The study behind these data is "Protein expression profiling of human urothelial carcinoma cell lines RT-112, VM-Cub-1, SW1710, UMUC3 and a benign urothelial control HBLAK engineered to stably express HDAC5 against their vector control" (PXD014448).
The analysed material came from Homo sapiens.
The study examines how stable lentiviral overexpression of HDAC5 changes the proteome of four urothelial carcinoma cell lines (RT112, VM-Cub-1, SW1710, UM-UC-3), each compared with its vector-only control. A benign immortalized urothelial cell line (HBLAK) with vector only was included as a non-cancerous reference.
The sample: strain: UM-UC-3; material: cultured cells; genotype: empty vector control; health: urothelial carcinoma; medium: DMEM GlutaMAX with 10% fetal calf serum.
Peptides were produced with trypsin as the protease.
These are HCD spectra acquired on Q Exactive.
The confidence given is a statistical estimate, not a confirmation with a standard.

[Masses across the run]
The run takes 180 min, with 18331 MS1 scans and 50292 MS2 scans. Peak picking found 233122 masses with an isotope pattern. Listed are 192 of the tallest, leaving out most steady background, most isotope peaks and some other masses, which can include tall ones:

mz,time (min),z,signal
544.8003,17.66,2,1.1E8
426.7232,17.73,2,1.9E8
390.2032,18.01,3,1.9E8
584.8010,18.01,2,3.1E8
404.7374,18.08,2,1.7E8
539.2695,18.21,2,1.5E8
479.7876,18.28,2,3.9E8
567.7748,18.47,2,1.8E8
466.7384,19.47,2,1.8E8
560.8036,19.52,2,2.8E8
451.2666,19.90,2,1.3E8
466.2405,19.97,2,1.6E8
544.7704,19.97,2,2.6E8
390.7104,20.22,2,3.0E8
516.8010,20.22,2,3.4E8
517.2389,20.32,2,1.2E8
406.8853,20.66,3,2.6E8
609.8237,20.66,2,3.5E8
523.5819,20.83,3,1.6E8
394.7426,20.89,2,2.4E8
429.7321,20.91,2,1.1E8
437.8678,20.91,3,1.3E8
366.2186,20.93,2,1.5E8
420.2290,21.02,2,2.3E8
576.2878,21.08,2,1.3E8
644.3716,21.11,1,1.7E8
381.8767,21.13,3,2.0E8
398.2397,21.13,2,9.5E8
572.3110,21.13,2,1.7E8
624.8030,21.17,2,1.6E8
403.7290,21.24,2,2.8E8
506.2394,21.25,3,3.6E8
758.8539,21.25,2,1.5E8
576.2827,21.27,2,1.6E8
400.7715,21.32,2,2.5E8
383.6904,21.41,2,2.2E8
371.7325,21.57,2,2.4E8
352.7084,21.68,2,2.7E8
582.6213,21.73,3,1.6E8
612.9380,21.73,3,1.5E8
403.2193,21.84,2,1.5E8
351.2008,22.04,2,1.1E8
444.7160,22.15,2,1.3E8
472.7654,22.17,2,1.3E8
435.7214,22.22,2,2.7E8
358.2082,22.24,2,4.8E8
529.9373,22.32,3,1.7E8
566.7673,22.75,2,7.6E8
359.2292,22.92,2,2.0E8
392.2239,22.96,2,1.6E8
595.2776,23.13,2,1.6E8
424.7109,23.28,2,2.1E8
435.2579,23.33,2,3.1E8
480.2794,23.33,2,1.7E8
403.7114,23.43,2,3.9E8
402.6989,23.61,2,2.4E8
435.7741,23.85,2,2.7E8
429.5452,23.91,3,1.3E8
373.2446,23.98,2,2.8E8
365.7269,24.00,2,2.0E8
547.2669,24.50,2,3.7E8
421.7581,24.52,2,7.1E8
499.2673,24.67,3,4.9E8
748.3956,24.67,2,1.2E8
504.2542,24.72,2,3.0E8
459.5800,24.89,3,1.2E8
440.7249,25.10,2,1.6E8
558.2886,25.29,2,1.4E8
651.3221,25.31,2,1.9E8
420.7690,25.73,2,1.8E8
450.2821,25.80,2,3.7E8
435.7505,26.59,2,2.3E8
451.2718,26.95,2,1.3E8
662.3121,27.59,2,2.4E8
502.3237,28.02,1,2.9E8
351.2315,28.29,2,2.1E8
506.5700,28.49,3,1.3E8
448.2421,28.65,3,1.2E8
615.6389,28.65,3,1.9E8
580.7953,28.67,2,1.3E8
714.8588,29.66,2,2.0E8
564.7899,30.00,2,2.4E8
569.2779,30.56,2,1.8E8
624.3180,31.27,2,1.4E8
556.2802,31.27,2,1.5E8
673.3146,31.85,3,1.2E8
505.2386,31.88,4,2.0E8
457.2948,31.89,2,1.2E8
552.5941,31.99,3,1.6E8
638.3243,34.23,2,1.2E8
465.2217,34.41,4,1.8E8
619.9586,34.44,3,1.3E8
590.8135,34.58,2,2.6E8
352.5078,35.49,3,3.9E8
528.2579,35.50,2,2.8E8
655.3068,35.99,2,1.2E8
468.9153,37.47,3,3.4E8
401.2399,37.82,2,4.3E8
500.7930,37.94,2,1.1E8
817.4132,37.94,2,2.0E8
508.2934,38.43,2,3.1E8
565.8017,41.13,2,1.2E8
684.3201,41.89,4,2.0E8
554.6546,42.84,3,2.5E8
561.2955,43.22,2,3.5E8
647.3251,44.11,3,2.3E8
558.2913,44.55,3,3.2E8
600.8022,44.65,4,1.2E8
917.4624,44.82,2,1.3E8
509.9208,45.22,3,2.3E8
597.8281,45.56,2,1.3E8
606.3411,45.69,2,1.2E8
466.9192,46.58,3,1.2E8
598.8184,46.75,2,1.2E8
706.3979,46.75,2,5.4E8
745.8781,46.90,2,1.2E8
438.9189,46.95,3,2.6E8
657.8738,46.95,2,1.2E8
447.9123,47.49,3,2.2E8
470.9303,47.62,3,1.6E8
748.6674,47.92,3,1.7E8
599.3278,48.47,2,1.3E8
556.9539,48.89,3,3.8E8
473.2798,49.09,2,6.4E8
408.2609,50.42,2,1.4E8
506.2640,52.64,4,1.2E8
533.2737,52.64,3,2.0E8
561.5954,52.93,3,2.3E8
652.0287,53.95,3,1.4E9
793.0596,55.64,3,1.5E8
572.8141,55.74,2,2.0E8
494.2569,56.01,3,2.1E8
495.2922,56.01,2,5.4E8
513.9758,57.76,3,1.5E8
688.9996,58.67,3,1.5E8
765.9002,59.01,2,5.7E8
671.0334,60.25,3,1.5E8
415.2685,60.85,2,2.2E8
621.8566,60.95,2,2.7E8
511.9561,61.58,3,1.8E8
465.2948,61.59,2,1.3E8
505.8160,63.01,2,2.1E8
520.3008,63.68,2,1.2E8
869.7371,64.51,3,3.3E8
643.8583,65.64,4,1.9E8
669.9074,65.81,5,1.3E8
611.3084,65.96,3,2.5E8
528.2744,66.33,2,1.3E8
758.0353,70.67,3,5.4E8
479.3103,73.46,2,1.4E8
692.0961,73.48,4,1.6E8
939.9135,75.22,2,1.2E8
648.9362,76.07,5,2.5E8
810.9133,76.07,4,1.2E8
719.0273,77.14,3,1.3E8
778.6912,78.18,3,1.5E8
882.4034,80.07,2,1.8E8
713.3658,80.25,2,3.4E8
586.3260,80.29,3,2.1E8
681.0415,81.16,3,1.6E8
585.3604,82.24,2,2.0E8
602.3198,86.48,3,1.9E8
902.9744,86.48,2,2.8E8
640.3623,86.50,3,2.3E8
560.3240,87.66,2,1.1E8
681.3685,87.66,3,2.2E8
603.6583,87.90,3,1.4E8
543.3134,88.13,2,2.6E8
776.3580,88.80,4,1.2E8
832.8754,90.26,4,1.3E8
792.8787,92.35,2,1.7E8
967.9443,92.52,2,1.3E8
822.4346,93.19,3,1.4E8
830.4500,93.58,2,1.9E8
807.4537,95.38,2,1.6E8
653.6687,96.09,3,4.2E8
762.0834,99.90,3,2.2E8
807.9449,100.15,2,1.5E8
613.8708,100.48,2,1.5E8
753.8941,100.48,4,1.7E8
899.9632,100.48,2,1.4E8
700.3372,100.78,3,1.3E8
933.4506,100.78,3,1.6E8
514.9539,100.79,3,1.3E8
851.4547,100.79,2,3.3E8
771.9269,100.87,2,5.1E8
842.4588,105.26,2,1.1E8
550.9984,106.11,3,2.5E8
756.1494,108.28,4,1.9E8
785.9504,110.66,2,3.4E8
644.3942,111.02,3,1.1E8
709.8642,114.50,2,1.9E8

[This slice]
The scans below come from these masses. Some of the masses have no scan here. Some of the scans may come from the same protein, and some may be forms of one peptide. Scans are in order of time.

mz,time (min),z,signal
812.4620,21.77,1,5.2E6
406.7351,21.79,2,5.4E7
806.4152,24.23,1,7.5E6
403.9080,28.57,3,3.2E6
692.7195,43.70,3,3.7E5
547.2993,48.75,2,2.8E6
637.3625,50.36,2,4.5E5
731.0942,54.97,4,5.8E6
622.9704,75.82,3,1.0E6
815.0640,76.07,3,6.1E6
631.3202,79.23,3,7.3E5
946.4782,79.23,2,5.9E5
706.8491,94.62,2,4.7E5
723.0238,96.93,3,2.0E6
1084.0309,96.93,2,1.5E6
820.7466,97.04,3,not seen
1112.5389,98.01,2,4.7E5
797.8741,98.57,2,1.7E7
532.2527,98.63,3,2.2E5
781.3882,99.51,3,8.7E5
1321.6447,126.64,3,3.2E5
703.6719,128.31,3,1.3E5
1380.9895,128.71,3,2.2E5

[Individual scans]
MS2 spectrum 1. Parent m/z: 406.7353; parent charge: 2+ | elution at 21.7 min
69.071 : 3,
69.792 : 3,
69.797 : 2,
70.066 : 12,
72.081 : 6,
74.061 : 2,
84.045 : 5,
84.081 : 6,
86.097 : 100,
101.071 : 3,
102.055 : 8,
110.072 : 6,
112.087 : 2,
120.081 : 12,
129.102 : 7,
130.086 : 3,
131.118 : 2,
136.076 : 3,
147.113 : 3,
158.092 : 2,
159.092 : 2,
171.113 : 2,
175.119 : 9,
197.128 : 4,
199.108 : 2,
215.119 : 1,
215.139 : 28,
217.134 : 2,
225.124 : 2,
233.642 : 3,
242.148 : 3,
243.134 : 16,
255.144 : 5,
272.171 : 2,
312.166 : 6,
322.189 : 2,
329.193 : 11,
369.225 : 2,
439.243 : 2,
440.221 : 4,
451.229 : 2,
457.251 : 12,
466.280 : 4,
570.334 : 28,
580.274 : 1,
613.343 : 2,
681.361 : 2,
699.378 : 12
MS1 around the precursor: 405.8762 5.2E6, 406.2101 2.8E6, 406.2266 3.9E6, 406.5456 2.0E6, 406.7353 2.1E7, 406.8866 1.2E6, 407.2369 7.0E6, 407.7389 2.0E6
Shortlist:
* LELQGPR (0.98)
Annotation:
- 70.066: immonium P
- 84.045: immonium E-H2O
- 86.097: immonium L/I
- 101.071: immonium Q
- 102.055: immonium E
- 112.087: immonium R-NH3
- 158.092: y1-NH3
- 175.119: y1
- 215.139: a2
- 225.124: b2-H2O
- 242.148: LQ internal
- 243.134: b2
- 255.144: y2-NH3
- 272.171: y2
- 312.166: y3-NH3
- 329.193: y3
- 439.243: y4-H2O
- 440.221: y4-NH3
- 457.251: y4
- 570.334: y5
- 681.361: y6-H2O
- 699.378: y6

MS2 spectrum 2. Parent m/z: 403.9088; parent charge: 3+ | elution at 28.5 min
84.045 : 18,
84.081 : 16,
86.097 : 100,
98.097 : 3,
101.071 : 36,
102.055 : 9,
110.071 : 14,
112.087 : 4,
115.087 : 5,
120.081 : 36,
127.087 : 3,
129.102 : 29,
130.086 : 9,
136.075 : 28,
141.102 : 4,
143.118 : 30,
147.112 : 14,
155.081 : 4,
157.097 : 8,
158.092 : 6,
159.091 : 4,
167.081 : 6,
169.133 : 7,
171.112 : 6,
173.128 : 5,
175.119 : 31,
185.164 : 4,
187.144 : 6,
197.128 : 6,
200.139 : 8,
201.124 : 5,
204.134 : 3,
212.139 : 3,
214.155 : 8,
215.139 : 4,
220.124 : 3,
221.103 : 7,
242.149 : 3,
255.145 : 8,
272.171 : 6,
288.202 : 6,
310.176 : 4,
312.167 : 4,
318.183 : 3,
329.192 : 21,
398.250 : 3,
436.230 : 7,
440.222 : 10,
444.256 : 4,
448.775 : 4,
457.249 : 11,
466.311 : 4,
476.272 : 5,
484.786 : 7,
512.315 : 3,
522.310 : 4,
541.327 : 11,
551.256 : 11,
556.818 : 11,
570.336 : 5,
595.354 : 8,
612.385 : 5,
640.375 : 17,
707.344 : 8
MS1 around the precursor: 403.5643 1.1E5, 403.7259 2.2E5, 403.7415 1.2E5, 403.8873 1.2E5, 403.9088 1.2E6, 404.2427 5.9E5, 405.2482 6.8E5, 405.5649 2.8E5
Compared with scan 1, this peptide measures about 397.25 Da heavier. Shared peaks include scan 1's y1, y2, y3, y4 and y5. Shifted by that mass: that scan's b2 to 640.375 (b5 here).
Shortlist:
* (cam)-AIRLELQGPR (0.85)
Annotation:
- 84.045: immonium E-H2O
- 86.097: immonium L/I
- 101.071: a1
- 102.055: immonium E
- 112.087: immonium R-NH3
- 127.087: GP-CO internal
- 155.081: GP internal
- 158.092: y1-NH3
- 175.119: y1
- 214.155: a2
- 242.149: b2
- 255.145: y2-NH3
- 272.171: y2
- 312.167: y3-NH3
- 329.192: y3
- 398.250: b3
- 440.222: y4-NH3
- 457.249: y4
- 476.272: y8-NH3++
- 484.786: y8++
- 512.315: IRLE internal
- 541.327: y9++
- 570.336: y5
- 612.385: a5
- 640.375: b5

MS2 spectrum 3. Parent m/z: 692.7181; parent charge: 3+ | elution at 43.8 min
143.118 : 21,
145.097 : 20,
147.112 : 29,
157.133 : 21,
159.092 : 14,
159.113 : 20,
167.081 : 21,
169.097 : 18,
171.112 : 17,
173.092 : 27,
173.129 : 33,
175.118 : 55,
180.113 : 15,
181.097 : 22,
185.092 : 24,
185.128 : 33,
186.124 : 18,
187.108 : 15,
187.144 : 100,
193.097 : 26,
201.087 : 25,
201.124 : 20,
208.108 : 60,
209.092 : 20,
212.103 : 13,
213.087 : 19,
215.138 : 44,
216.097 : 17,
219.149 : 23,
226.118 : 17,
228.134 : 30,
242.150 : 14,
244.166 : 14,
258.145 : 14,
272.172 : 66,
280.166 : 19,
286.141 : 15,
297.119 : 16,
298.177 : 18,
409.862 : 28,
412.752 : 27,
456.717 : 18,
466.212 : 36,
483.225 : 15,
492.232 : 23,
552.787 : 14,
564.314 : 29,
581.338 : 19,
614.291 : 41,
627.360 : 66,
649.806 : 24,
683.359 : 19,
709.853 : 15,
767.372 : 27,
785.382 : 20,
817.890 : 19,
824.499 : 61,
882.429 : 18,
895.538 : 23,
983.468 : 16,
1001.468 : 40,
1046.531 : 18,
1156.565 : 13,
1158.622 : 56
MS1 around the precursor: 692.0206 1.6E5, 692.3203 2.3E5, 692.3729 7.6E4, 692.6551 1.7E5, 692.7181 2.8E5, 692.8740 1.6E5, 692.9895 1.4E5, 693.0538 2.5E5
Shortlist:
* QGQETAVAPSLVAPALNK(cam)PK (0.35)
Annotation:
- 147.112: y1
- 244.166: y2
- 297.119: b3-NH3
- 412.752: y7++
- 767.372: b8-H2O
- 785.382: b8
- 824.499: y7
- 882.429: b9
- 895.538: y8

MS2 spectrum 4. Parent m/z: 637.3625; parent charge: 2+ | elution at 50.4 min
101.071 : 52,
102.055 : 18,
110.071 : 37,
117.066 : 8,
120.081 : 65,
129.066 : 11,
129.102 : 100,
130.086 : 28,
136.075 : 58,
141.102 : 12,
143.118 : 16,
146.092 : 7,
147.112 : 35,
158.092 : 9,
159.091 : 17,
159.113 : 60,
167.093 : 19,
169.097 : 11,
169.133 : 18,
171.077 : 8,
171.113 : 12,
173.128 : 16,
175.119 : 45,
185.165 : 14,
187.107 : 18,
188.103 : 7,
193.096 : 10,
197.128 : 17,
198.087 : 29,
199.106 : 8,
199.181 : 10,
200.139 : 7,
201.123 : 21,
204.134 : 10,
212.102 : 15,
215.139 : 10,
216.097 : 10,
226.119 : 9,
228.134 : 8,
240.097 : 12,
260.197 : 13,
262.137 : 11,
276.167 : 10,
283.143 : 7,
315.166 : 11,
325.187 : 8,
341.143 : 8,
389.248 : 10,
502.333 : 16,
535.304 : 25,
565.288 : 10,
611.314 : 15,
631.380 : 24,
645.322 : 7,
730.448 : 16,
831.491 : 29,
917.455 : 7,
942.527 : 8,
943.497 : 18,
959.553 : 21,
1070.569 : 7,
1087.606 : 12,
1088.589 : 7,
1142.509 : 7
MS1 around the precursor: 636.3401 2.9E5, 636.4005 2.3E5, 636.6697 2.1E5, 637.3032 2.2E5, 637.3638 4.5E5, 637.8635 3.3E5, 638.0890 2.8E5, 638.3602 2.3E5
Shortlist:
* SVQQTVELLTR (0.99)
Annotation:
- 101.071: immonium Q
- 102.055: immonium E
- 158.092: y1-NH3
- 159.113: a2
- 169.097: b2-H2O
- 175.119: y1
- 187.107: b2
- 276.167: y2
- 315.166: b3
- 389.248: y3
- 502.333: y4
- 535.304: y9-H2O++
- 631.380: y5
- 730.448: y6
- 831.491: y7
- 942.527: y8-NH3
- 959.553: y8
- 1070.569: y9-NH3
- 1087.606: y9

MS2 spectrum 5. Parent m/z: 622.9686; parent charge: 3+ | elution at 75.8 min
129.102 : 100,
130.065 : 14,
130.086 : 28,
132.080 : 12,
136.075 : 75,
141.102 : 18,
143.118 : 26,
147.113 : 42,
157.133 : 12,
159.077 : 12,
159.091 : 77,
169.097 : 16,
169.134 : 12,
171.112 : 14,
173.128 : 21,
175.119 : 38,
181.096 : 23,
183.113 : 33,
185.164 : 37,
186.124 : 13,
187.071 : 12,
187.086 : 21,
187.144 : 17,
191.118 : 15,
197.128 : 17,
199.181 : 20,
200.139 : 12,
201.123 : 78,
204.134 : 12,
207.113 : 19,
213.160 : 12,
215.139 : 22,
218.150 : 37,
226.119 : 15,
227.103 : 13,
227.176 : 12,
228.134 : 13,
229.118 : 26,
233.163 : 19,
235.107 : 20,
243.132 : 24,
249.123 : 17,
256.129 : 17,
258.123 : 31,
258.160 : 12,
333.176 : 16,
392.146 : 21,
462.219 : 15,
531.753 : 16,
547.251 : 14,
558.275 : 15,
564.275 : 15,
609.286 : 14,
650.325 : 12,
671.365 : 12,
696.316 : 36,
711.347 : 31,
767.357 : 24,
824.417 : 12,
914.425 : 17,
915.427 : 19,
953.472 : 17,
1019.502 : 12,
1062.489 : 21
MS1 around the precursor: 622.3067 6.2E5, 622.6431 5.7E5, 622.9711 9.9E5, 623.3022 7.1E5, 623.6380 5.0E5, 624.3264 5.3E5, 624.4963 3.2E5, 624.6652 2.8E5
Shortlist:
* (cam)-SKGYAFIEFASFEDAK (0.65)
* SK(cam)GYAFIEFASFEDAK (0.05)
Too few site-determining ions to place the modification firmly.
Annotation under the best match:
- 129.102: y1-H2O
- 130.086: y1-NH3
- 136.075: immonium Y
- 147.113: y1
- 200.139: y2-H2O
- 201.123: y2-NH3
- 218.150: y2
- 256.129: b2-NH3
- 333.176: y3
- 392.146: FED internal
- 462.219: y4
- 547.251: b5-NH3
- 564.275: b5
- 609.286: y5
- 696.316: y6
- 711.347: b6
- 767.357: y7
- 914.425: y8
- 915.427: y8 isotope
- 953.472: b8

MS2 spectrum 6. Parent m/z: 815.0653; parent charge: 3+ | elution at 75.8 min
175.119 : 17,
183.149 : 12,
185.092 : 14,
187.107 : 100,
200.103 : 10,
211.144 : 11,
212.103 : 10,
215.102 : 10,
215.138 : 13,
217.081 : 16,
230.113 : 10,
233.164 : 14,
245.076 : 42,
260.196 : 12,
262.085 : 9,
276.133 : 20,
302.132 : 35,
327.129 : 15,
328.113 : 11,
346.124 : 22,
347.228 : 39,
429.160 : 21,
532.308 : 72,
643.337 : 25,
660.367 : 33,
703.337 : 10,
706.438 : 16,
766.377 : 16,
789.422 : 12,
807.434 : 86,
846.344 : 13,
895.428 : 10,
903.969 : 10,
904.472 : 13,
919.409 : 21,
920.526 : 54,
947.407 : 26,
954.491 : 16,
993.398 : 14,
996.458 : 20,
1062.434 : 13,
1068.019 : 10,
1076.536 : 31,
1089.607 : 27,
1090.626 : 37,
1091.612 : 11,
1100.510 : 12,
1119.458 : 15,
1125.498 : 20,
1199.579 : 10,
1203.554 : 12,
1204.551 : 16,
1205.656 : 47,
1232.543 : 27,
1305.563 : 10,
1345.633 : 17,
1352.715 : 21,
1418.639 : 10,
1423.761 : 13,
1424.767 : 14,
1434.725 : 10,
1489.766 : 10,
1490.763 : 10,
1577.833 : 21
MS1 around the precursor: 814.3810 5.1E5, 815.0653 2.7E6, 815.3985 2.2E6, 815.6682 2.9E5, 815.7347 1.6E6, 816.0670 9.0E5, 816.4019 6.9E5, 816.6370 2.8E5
Shortlist:
* EPLDFEARRQYSLTVQAM(ox)DR via the M+2 peak (0.30)
Annotation:
- 175.119: y1
- 703.337: b11++
- 1068.019: b18-NH3++
- 1076.536: b18++
- 1199.579: y10

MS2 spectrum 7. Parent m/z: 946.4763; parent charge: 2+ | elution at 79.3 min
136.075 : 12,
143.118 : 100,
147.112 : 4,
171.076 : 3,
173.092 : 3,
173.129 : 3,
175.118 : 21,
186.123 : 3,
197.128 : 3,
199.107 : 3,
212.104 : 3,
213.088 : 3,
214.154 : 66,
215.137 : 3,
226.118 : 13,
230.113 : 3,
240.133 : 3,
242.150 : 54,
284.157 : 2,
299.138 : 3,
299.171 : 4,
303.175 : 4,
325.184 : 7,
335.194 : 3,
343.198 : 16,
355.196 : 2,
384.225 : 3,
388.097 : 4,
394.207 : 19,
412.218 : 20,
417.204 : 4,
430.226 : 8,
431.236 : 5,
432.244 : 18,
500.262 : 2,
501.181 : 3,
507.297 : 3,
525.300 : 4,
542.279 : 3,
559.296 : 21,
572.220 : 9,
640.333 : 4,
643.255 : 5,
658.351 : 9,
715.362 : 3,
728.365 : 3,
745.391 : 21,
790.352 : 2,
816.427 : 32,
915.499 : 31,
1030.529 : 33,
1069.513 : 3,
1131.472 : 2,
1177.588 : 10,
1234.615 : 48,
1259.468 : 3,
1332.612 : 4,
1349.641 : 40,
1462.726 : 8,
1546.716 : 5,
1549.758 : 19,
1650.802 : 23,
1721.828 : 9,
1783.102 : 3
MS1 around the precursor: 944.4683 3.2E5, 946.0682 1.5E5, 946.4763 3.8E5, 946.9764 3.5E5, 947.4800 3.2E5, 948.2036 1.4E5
Shortlist:
* (cam)-IATSLDGFDVASVQQQR (0.85)
Annotation:
- 143.118: a1
- 173.092: AT internal
- 175.118: y1
- 214.154: a2
- 242.150: b2
- 303.175: y2
- 325.184: b3-H2O
- 343.198: b3
- 412.218: b4-H2O
- 430.226: b4
- 431.236: y3
- 525.300: b5-H2O
- 542.279: y4-NH3
- 559.296: y4
- 640.333: b6-H2O
- 658.351: b6
- 715.362: b7
- 728.365: y6-NH3
- 745.391: y6
- 816.427: y7
- 915.499: y8
- 1030.529: y9
- 1177.588: y10
- 1234.615: b12
- 1332.612: y12-NH3
- 1349.641: y12
- 1462.726: y13
- 1549.758: y14
- 1650.802: y15
- 1721.828: y16

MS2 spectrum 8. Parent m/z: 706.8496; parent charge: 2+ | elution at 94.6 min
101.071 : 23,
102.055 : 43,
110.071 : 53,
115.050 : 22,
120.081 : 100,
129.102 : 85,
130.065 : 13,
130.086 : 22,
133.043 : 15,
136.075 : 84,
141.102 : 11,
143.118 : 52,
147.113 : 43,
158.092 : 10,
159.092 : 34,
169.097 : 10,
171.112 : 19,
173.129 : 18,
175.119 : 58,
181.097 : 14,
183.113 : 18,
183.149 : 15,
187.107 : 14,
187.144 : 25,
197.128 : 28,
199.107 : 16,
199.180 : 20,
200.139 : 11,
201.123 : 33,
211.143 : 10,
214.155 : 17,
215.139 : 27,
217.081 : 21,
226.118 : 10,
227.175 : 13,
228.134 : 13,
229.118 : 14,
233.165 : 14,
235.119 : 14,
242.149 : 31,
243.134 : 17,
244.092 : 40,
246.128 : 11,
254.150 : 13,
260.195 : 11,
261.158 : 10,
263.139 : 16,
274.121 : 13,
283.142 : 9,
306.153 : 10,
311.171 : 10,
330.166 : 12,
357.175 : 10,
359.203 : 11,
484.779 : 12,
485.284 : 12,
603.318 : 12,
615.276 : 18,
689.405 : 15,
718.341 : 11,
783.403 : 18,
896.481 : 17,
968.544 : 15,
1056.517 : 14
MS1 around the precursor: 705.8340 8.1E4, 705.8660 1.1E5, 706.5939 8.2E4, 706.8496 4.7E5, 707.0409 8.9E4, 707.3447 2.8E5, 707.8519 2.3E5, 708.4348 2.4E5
Shortlist:
* GGELC(cam)LSMASFLK (0.99)
Annotation:
- 102.055: immonium E
- 115.050: b2
- 120.081: immonium F
- 129.102: y1-H2O
- 130.086: y1-NH3
- 133.043: immonium C(cam)
- 147.113: y1
- 244.092: b3
- 260.195: y2
- 357.175: b4
- 783.403: y7
- 896.481: y8
- 1056.517: y9

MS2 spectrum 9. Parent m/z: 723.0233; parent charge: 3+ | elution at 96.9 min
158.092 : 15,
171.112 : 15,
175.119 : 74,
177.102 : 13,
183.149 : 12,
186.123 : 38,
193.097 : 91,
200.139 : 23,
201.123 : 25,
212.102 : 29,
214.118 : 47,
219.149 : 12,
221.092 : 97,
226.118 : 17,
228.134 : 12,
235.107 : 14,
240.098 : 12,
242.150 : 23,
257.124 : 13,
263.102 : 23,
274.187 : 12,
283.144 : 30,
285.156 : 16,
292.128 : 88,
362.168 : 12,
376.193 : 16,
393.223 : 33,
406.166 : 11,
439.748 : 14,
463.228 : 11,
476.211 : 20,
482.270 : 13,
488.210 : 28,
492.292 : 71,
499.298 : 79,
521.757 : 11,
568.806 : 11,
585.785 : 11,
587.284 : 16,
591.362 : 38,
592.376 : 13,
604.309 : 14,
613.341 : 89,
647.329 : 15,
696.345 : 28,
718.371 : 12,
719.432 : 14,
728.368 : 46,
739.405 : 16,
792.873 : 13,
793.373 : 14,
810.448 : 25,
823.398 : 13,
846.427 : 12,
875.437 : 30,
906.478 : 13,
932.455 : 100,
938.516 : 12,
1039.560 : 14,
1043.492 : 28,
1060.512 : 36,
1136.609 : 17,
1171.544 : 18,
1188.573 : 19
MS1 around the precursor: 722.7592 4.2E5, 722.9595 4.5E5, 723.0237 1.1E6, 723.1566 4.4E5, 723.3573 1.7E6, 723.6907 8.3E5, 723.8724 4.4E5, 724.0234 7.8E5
Shortlist:
* GYAVNVFDIQQGFDNPQVR (0.99)
Annotation:
- 158.092: y1-NH3
- 171.112: AV internal
- 175.119: y1
- 186.123: VN-CO internal
- 193.097: a2
- 200.139: QV-CO internal
- 212.102: NP internal
- 214.118: VN internal
- 221.092: b2
- 226.118: PQ internal
- 228.134: QV internal
- 235.107: YA internal
- 242.150: IQ internal
- 257.124: QQ internal
- 263.102: FD internal
- 274.187: y2
- 285.156: AVN internal
- 292.128: b3
- 362.168: VFD internal
- 476.211: NVFD internal
- 482.270: y4-NH3
- 488.210: b5-NH3
- 499.298: y4
- 521.757: y9-H2O++
- 585.785: y10-H2O++
- 587.284: b6-NH3
- 604.309: b6
- 613.341: y5
- 728.368: y6
- 823.398: y14-NH3++
- 875.437: y7
- 932.455: y8
- 1043.492: y9-NH3
- 1060.512: y9
- 1171.544: y10-NH3
- 1188.573: y10

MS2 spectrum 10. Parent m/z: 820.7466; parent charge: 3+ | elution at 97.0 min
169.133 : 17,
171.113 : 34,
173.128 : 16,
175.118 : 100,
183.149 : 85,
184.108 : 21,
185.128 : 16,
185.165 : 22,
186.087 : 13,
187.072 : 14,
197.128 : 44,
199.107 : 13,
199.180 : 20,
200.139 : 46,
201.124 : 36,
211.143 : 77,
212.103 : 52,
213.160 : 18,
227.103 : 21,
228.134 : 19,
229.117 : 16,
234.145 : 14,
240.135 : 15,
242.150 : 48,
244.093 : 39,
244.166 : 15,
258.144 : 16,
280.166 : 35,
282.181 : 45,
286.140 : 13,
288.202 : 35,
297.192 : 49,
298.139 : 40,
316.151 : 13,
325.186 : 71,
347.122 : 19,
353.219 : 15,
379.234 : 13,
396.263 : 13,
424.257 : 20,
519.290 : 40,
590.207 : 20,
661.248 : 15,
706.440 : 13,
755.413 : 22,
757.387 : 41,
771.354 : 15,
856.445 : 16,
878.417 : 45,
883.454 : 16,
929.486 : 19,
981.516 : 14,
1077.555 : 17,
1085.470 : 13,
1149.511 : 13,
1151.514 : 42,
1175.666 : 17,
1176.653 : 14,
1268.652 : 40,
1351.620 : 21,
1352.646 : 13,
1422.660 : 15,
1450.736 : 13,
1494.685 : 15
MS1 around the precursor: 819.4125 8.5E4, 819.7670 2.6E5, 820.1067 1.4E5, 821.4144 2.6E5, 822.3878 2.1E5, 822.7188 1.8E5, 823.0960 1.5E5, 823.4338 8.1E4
Shortlist:
* (cam)-GPLVFGEPIAASLGTDGTHYWSK (0.40)
Annotation:
- 184.108: a2
- 212.103: b2
- 234.145: y2
- 240.135: SLG-H2O internal
- 258.144: SLG internal
- 282.181: PIA internal
- 297.192: a3
- 325.186: b3
- 353.219: PIAA internal
- 396.263: a4
- 424.257: b4
- 757.387: b7
- 878.417: y7
- 1151.514: y10
- 1351.620: y12
- 1422.660: y13

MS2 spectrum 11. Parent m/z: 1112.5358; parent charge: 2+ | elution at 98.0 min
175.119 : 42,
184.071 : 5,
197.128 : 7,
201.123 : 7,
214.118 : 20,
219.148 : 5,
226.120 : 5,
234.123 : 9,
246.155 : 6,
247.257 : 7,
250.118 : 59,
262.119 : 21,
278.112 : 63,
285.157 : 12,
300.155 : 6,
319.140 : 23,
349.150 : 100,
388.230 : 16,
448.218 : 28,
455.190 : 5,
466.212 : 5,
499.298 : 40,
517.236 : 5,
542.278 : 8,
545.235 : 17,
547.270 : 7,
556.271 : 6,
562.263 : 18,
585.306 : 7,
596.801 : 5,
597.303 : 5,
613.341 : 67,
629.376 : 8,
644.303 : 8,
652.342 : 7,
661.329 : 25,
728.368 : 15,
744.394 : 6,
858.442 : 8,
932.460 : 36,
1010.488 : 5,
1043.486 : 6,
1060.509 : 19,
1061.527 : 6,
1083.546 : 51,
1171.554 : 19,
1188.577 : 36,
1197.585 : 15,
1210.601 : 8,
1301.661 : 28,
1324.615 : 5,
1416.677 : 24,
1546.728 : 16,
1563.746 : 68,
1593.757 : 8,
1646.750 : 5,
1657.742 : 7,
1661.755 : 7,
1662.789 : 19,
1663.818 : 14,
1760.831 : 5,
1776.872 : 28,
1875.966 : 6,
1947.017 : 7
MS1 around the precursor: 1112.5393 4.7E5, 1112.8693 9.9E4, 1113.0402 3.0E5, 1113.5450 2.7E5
Compared with scan 9, this peptide measures about 57.01 Da heavier. The peaks in common include that scan's y1, y4, y5, y6, y8, y9 and y10. Shifted by that mass: that scan's b6 to 661.329.
Shortlist:
* (cam)-GYAVNVFDIQQGFDNPQVR (0.65)
Annotation:
- 175.119: y1
- 214.118: VN internal
- 226.120: PQ internal
- 250.118: a2
- 278.112: b2
- 285.157: AVN internal
- 349.150: b3
- 448.218: b4
- 455.190: DNPQ internal
- 499.298: y4
- 545.235: b5-NH3
- 562.263: b5
- 613.341: y5
- 644.303: b6-NH3
- 661.329: b6
- 728.368: y6
- 932.460: y8
- 1043.486: y9-NH3
- 1060.509: y9
- 1171.554: y10-NH3
- 1188.577: y10
- 1301.661: y11
- 1416.677: y12
- 1546.728: y13-NH3
- 1563.746: y13
- 1593.757: b14-H2O
- 1776.872: y15
- 1875.966: y16

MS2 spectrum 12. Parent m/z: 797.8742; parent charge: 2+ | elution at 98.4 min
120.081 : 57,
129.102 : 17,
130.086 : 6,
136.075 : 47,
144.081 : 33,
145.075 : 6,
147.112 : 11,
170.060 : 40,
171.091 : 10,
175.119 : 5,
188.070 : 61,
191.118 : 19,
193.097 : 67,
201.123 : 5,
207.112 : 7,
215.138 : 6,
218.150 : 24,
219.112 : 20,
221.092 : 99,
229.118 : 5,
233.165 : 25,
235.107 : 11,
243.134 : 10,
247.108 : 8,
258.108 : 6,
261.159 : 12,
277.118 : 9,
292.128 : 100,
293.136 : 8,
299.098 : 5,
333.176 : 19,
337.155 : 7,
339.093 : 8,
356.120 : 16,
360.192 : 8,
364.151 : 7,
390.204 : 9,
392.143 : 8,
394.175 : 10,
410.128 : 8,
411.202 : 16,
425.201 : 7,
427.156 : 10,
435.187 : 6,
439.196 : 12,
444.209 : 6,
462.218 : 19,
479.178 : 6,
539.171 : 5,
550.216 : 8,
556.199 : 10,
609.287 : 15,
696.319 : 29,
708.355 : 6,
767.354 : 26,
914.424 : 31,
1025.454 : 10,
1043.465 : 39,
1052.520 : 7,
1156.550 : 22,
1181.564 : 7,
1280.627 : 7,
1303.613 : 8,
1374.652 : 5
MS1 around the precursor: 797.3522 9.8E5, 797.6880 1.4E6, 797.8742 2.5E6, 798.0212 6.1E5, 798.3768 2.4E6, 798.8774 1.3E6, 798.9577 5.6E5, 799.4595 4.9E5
Shortlist:
* GYAFIEFASFEDAK (0.99)
Annotation:
- 120.081: immonium F
- 129.102: y1-H2O
- 130.086: y1-NH3
- 136.075: immonium Y
- 147.112: y1
- 191.118: AF-CO internal
- 193.097: a2
- 201.123: y2-NH3
- 207.112: YA-CO internal
- 215.138: IE-CO internal
- 218.150: y2
- 219.112: AF internal
- 221.092: b2
- 233.165: FI-CO internal
- 235.107: YA internal
- 243.134: IE internal
- 261.159: FI internal
- 277.118: EF internal
- 292.128: b3
- 333.176: y3
- 364.151: SFE internal
- 390.204: FIE internal
- 392.143: FED internal
- 411.202: a4
- 435.187: EFAS internal
- 439.196: b4
- 444.209: y4-H2O
- 462.218: y4
- 479.178: SFED internal
- 609.287: y5
- 696.319: y6
- 767.354: y7
- 914.424: y8
- 1025.454: y9-H2O
- 1043.465: y9
- 1156.550: y10
- 1303.613: y11
- 1374.652: y12

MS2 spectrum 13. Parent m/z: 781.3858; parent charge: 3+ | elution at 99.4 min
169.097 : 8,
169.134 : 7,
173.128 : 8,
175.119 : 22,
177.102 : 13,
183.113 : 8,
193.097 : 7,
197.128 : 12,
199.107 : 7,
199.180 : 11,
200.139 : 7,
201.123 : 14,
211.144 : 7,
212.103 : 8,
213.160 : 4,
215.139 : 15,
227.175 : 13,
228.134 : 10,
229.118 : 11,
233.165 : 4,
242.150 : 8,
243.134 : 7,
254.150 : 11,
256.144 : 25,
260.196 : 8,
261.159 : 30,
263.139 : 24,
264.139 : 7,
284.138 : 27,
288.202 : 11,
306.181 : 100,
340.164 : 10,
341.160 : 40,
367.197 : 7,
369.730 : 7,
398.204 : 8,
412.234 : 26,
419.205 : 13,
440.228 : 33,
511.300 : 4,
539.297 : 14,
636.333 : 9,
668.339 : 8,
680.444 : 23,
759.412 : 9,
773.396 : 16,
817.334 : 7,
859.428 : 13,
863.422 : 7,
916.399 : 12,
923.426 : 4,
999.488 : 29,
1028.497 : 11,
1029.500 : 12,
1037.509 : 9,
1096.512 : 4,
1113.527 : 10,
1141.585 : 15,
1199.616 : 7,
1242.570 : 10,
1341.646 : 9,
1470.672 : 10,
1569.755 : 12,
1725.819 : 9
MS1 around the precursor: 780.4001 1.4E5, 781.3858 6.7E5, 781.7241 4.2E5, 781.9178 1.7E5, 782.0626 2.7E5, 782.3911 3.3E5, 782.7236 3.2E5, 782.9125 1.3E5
Shortlist:
* (cam)-LYPWGVVEVENPEHNDFLK (0.65)
Annotation:
- 260.196: y2
- 306.181: a2
- 341.160: PWG internal
- 440.228: PWGV internal
- 539.297: PWGVV internal
- 636.333: y5
- 668.339: PWGVVE internal
- 773.396: b6
- 863.422: y15++
- 999.488: y8
- 1096.512: y9-NH3
- 1113.527: y9
- 1242.570: y10
- 1341.646: y11
- 1470.672: y12
- 1569.755: b13

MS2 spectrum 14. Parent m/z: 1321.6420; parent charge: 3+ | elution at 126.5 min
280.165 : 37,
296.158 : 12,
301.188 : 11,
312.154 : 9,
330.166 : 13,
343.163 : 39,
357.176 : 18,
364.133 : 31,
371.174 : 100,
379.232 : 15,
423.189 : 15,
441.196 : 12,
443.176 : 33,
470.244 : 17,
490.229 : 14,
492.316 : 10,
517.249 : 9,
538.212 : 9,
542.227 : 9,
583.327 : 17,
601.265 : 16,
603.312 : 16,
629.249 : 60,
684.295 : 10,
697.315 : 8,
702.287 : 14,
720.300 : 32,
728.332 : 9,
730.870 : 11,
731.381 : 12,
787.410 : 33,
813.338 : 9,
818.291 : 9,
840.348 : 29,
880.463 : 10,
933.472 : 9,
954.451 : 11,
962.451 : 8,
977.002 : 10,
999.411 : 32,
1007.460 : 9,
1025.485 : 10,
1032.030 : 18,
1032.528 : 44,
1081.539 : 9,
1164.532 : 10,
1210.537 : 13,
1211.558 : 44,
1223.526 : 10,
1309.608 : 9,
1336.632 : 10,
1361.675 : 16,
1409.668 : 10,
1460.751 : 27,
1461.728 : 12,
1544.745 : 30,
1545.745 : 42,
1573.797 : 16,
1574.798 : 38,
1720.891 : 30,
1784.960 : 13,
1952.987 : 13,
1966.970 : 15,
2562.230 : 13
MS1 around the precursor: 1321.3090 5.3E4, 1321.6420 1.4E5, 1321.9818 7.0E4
Shortlist:
* VLPC(cam)IPSEEWPN(deam)PPTLQEAGLSHTEVLFVQDLTDE via the M+1 peak (0.25)
* VLPC(cam)IPSEEWPNPPTLQEAGLSHTEVLFVQDLTDE via the M+2 peak (0.25)
* VLPC(cam)IPSEEWPNPPTLQ(deam)EAGLSHTEVLFVQDLTDE via the M+1 peak (0.05)
A deamidated peptide is hard to tell from a heavier isotope of the unmodified one.
Annotation under the best match:
- 364.133: y3
- 470.244: b4
- 583.327: b5
- 702.287: y6-H2O
- 720.300: y6
- 1025.485: b9
- 1211.558: b10
- 1545.745: y13

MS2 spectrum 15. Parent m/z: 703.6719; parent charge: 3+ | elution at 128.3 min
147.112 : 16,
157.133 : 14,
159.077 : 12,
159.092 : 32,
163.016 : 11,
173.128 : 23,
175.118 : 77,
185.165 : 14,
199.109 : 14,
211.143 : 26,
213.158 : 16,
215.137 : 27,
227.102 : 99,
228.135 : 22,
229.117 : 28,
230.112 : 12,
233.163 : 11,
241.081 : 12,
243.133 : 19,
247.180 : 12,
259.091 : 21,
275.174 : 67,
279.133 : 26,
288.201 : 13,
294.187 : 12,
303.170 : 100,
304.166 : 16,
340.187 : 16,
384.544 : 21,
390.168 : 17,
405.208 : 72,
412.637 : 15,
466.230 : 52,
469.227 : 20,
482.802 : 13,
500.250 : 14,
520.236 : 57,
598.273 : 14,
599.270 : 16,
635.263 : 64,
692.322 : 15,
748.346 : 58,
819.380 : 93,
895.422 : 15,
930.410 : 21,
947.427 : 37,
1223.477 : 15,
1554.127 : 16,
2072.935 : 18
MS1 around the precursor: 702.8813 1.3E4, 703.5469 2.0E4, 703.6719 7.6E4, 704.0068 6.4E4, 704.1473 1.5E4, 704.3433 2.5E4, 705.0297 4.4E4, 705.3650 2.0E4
Shortlist:
* (ac)-IFYPEIEEVQALDDTER (0.90)
Annotation:
- 175.118: y1
- 199.109: PE-CO internal
- 215.137: EI-CO internal
- 227.102: PE internal
- 228.135: VQ internal
- 229.117: EV internal
- 241.081: EE-H2O internal
- 243.133: EI internal
- 259.091: EE internal
- 275.174: a2
- 303.170: b2
- 340.187: PEI internal
- 390.168: YPE internal
- 405.208: y3
- 466.230: b3
- 469.227: PEIE internal
- 520.236: y4
- 598.273: PEIEE internal
- 635.263: y5
- 692.322: b5
- 748.346: y6
- 819.380: y7
- 930.410: y8-NH3
- 947.427: y8

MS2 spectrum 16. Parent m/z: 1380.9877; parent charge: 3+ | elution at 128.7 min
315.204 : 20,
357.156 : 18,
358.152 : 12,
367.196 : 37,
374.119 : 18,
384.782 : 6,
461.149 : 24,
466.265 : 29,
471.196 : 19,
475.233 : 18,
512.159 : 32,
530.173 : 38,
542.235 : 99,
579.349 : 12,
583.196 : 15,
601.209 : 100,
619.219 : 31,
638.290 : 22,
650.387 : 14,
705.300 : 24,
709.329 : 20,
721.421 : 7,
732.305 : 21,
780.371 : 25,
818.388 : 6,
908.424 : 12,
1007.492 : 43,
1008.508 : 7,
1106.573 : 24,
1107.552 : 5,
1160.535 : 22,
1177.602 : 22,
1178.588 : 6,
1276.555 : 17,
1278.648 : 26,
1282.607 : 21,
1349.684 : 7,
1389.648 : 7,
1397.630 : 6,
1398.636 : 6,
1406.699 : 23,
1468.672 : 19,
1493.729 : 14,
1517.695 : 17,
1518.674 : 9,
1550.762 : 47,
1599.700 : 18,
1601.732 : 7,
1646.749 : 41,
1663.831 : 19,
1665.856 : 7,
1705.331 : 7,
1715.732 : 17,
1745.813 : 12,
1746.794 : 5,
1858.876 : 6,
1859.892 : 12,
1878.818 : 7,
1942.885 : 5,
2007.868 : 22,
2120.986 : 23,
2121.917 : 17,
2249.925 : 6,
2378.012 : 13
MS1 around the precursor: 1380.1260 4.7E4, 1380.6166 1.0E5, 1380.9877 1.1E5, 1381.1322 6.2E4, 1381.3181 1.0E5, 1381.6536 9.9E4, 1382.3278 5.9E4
Shortlist: none found

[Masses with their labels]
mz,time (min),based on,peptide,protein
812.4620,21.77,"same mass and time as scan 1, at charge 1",LELQGPR,NCL (or a close relative)
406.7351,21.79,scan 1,LELQGPR,NCL (or a close relative)
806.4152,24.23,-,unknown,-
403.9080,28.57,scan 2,(cam)-AIRLELQGPR,NCL
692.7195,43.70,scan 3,QGQETAVAPSLVAPALNK(cam)PK (only a guess),"MAPRE1, if the peptide is right"
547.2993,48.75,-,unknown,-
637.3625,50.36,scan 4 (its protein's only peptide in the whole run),SVQQTVELLTR,MED20 (rests on one peptide)
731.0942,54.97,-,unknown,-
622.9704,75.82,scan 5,(cam)-SKGYAFIEFASFEDAK (uncertain),"NCL, if the peptide is right"
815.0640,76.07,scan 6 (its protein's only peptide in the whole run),EPLDFEARRQYSLTVQAM(ox)DR via the M+2 peak (only a guess),"FAT4, if the peptide is right (rests on one peptide)"
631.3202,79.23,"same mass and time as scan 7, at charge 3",(cam)-IATSLDGFDVASVQQQR,PLIN3
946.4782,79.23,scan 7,(cam)-IATSLDGFDVASVQQQR,PLIN3
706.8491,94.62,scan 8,GGELC(cam)LSMASFLK,ACOT1 (or a close relative)
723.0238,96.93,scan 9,GYAVNVFDIQQGFDNPQVR,NSDHL
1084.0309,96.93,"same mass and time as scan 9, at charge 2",GYAVNVFDIQQGFDNPQVR,NSDHL
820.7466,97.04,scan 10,(cam)-GPLVFGEPIAASLGTDGTHYWSK (only a guess),"CRMP1, if the peptide is right"
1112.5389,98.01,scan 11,(cam)-GYAVNVFDIQQGFDNPQVR (uncertain),"NSDHL, if the peptide is right"
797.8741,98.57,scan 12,GYAFIEFASFEDAK,NCL
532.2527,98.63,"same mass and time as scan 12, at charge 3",GYAFIEFASFEDAK,NCL
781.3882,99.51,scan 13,(cam)-LYPWGVVEVENPEHNDFLK (uncertain),"SEPTIN2, if the peptide is right"
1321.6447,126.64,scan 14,VLPC(cam)IPSEEWPN(deam)PPTLQEAGLSHTEVLFVQDLTDE via the M+1 peak (only a guess),"FAF2, if the peptide is right"
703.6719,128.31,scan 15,(ac)-IFYPEIEEVQALDDTER,DUT
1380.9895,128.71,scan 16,unknown,-

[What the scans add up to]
- Scans 1, 2 and 12: 3 peptides of Nucleolin (NCL, P19338). These scans cover residues 524-537 and 552-561 of its 710 residues. 1 of the peptides could also come from a close relative. Scan 5 may belong here too.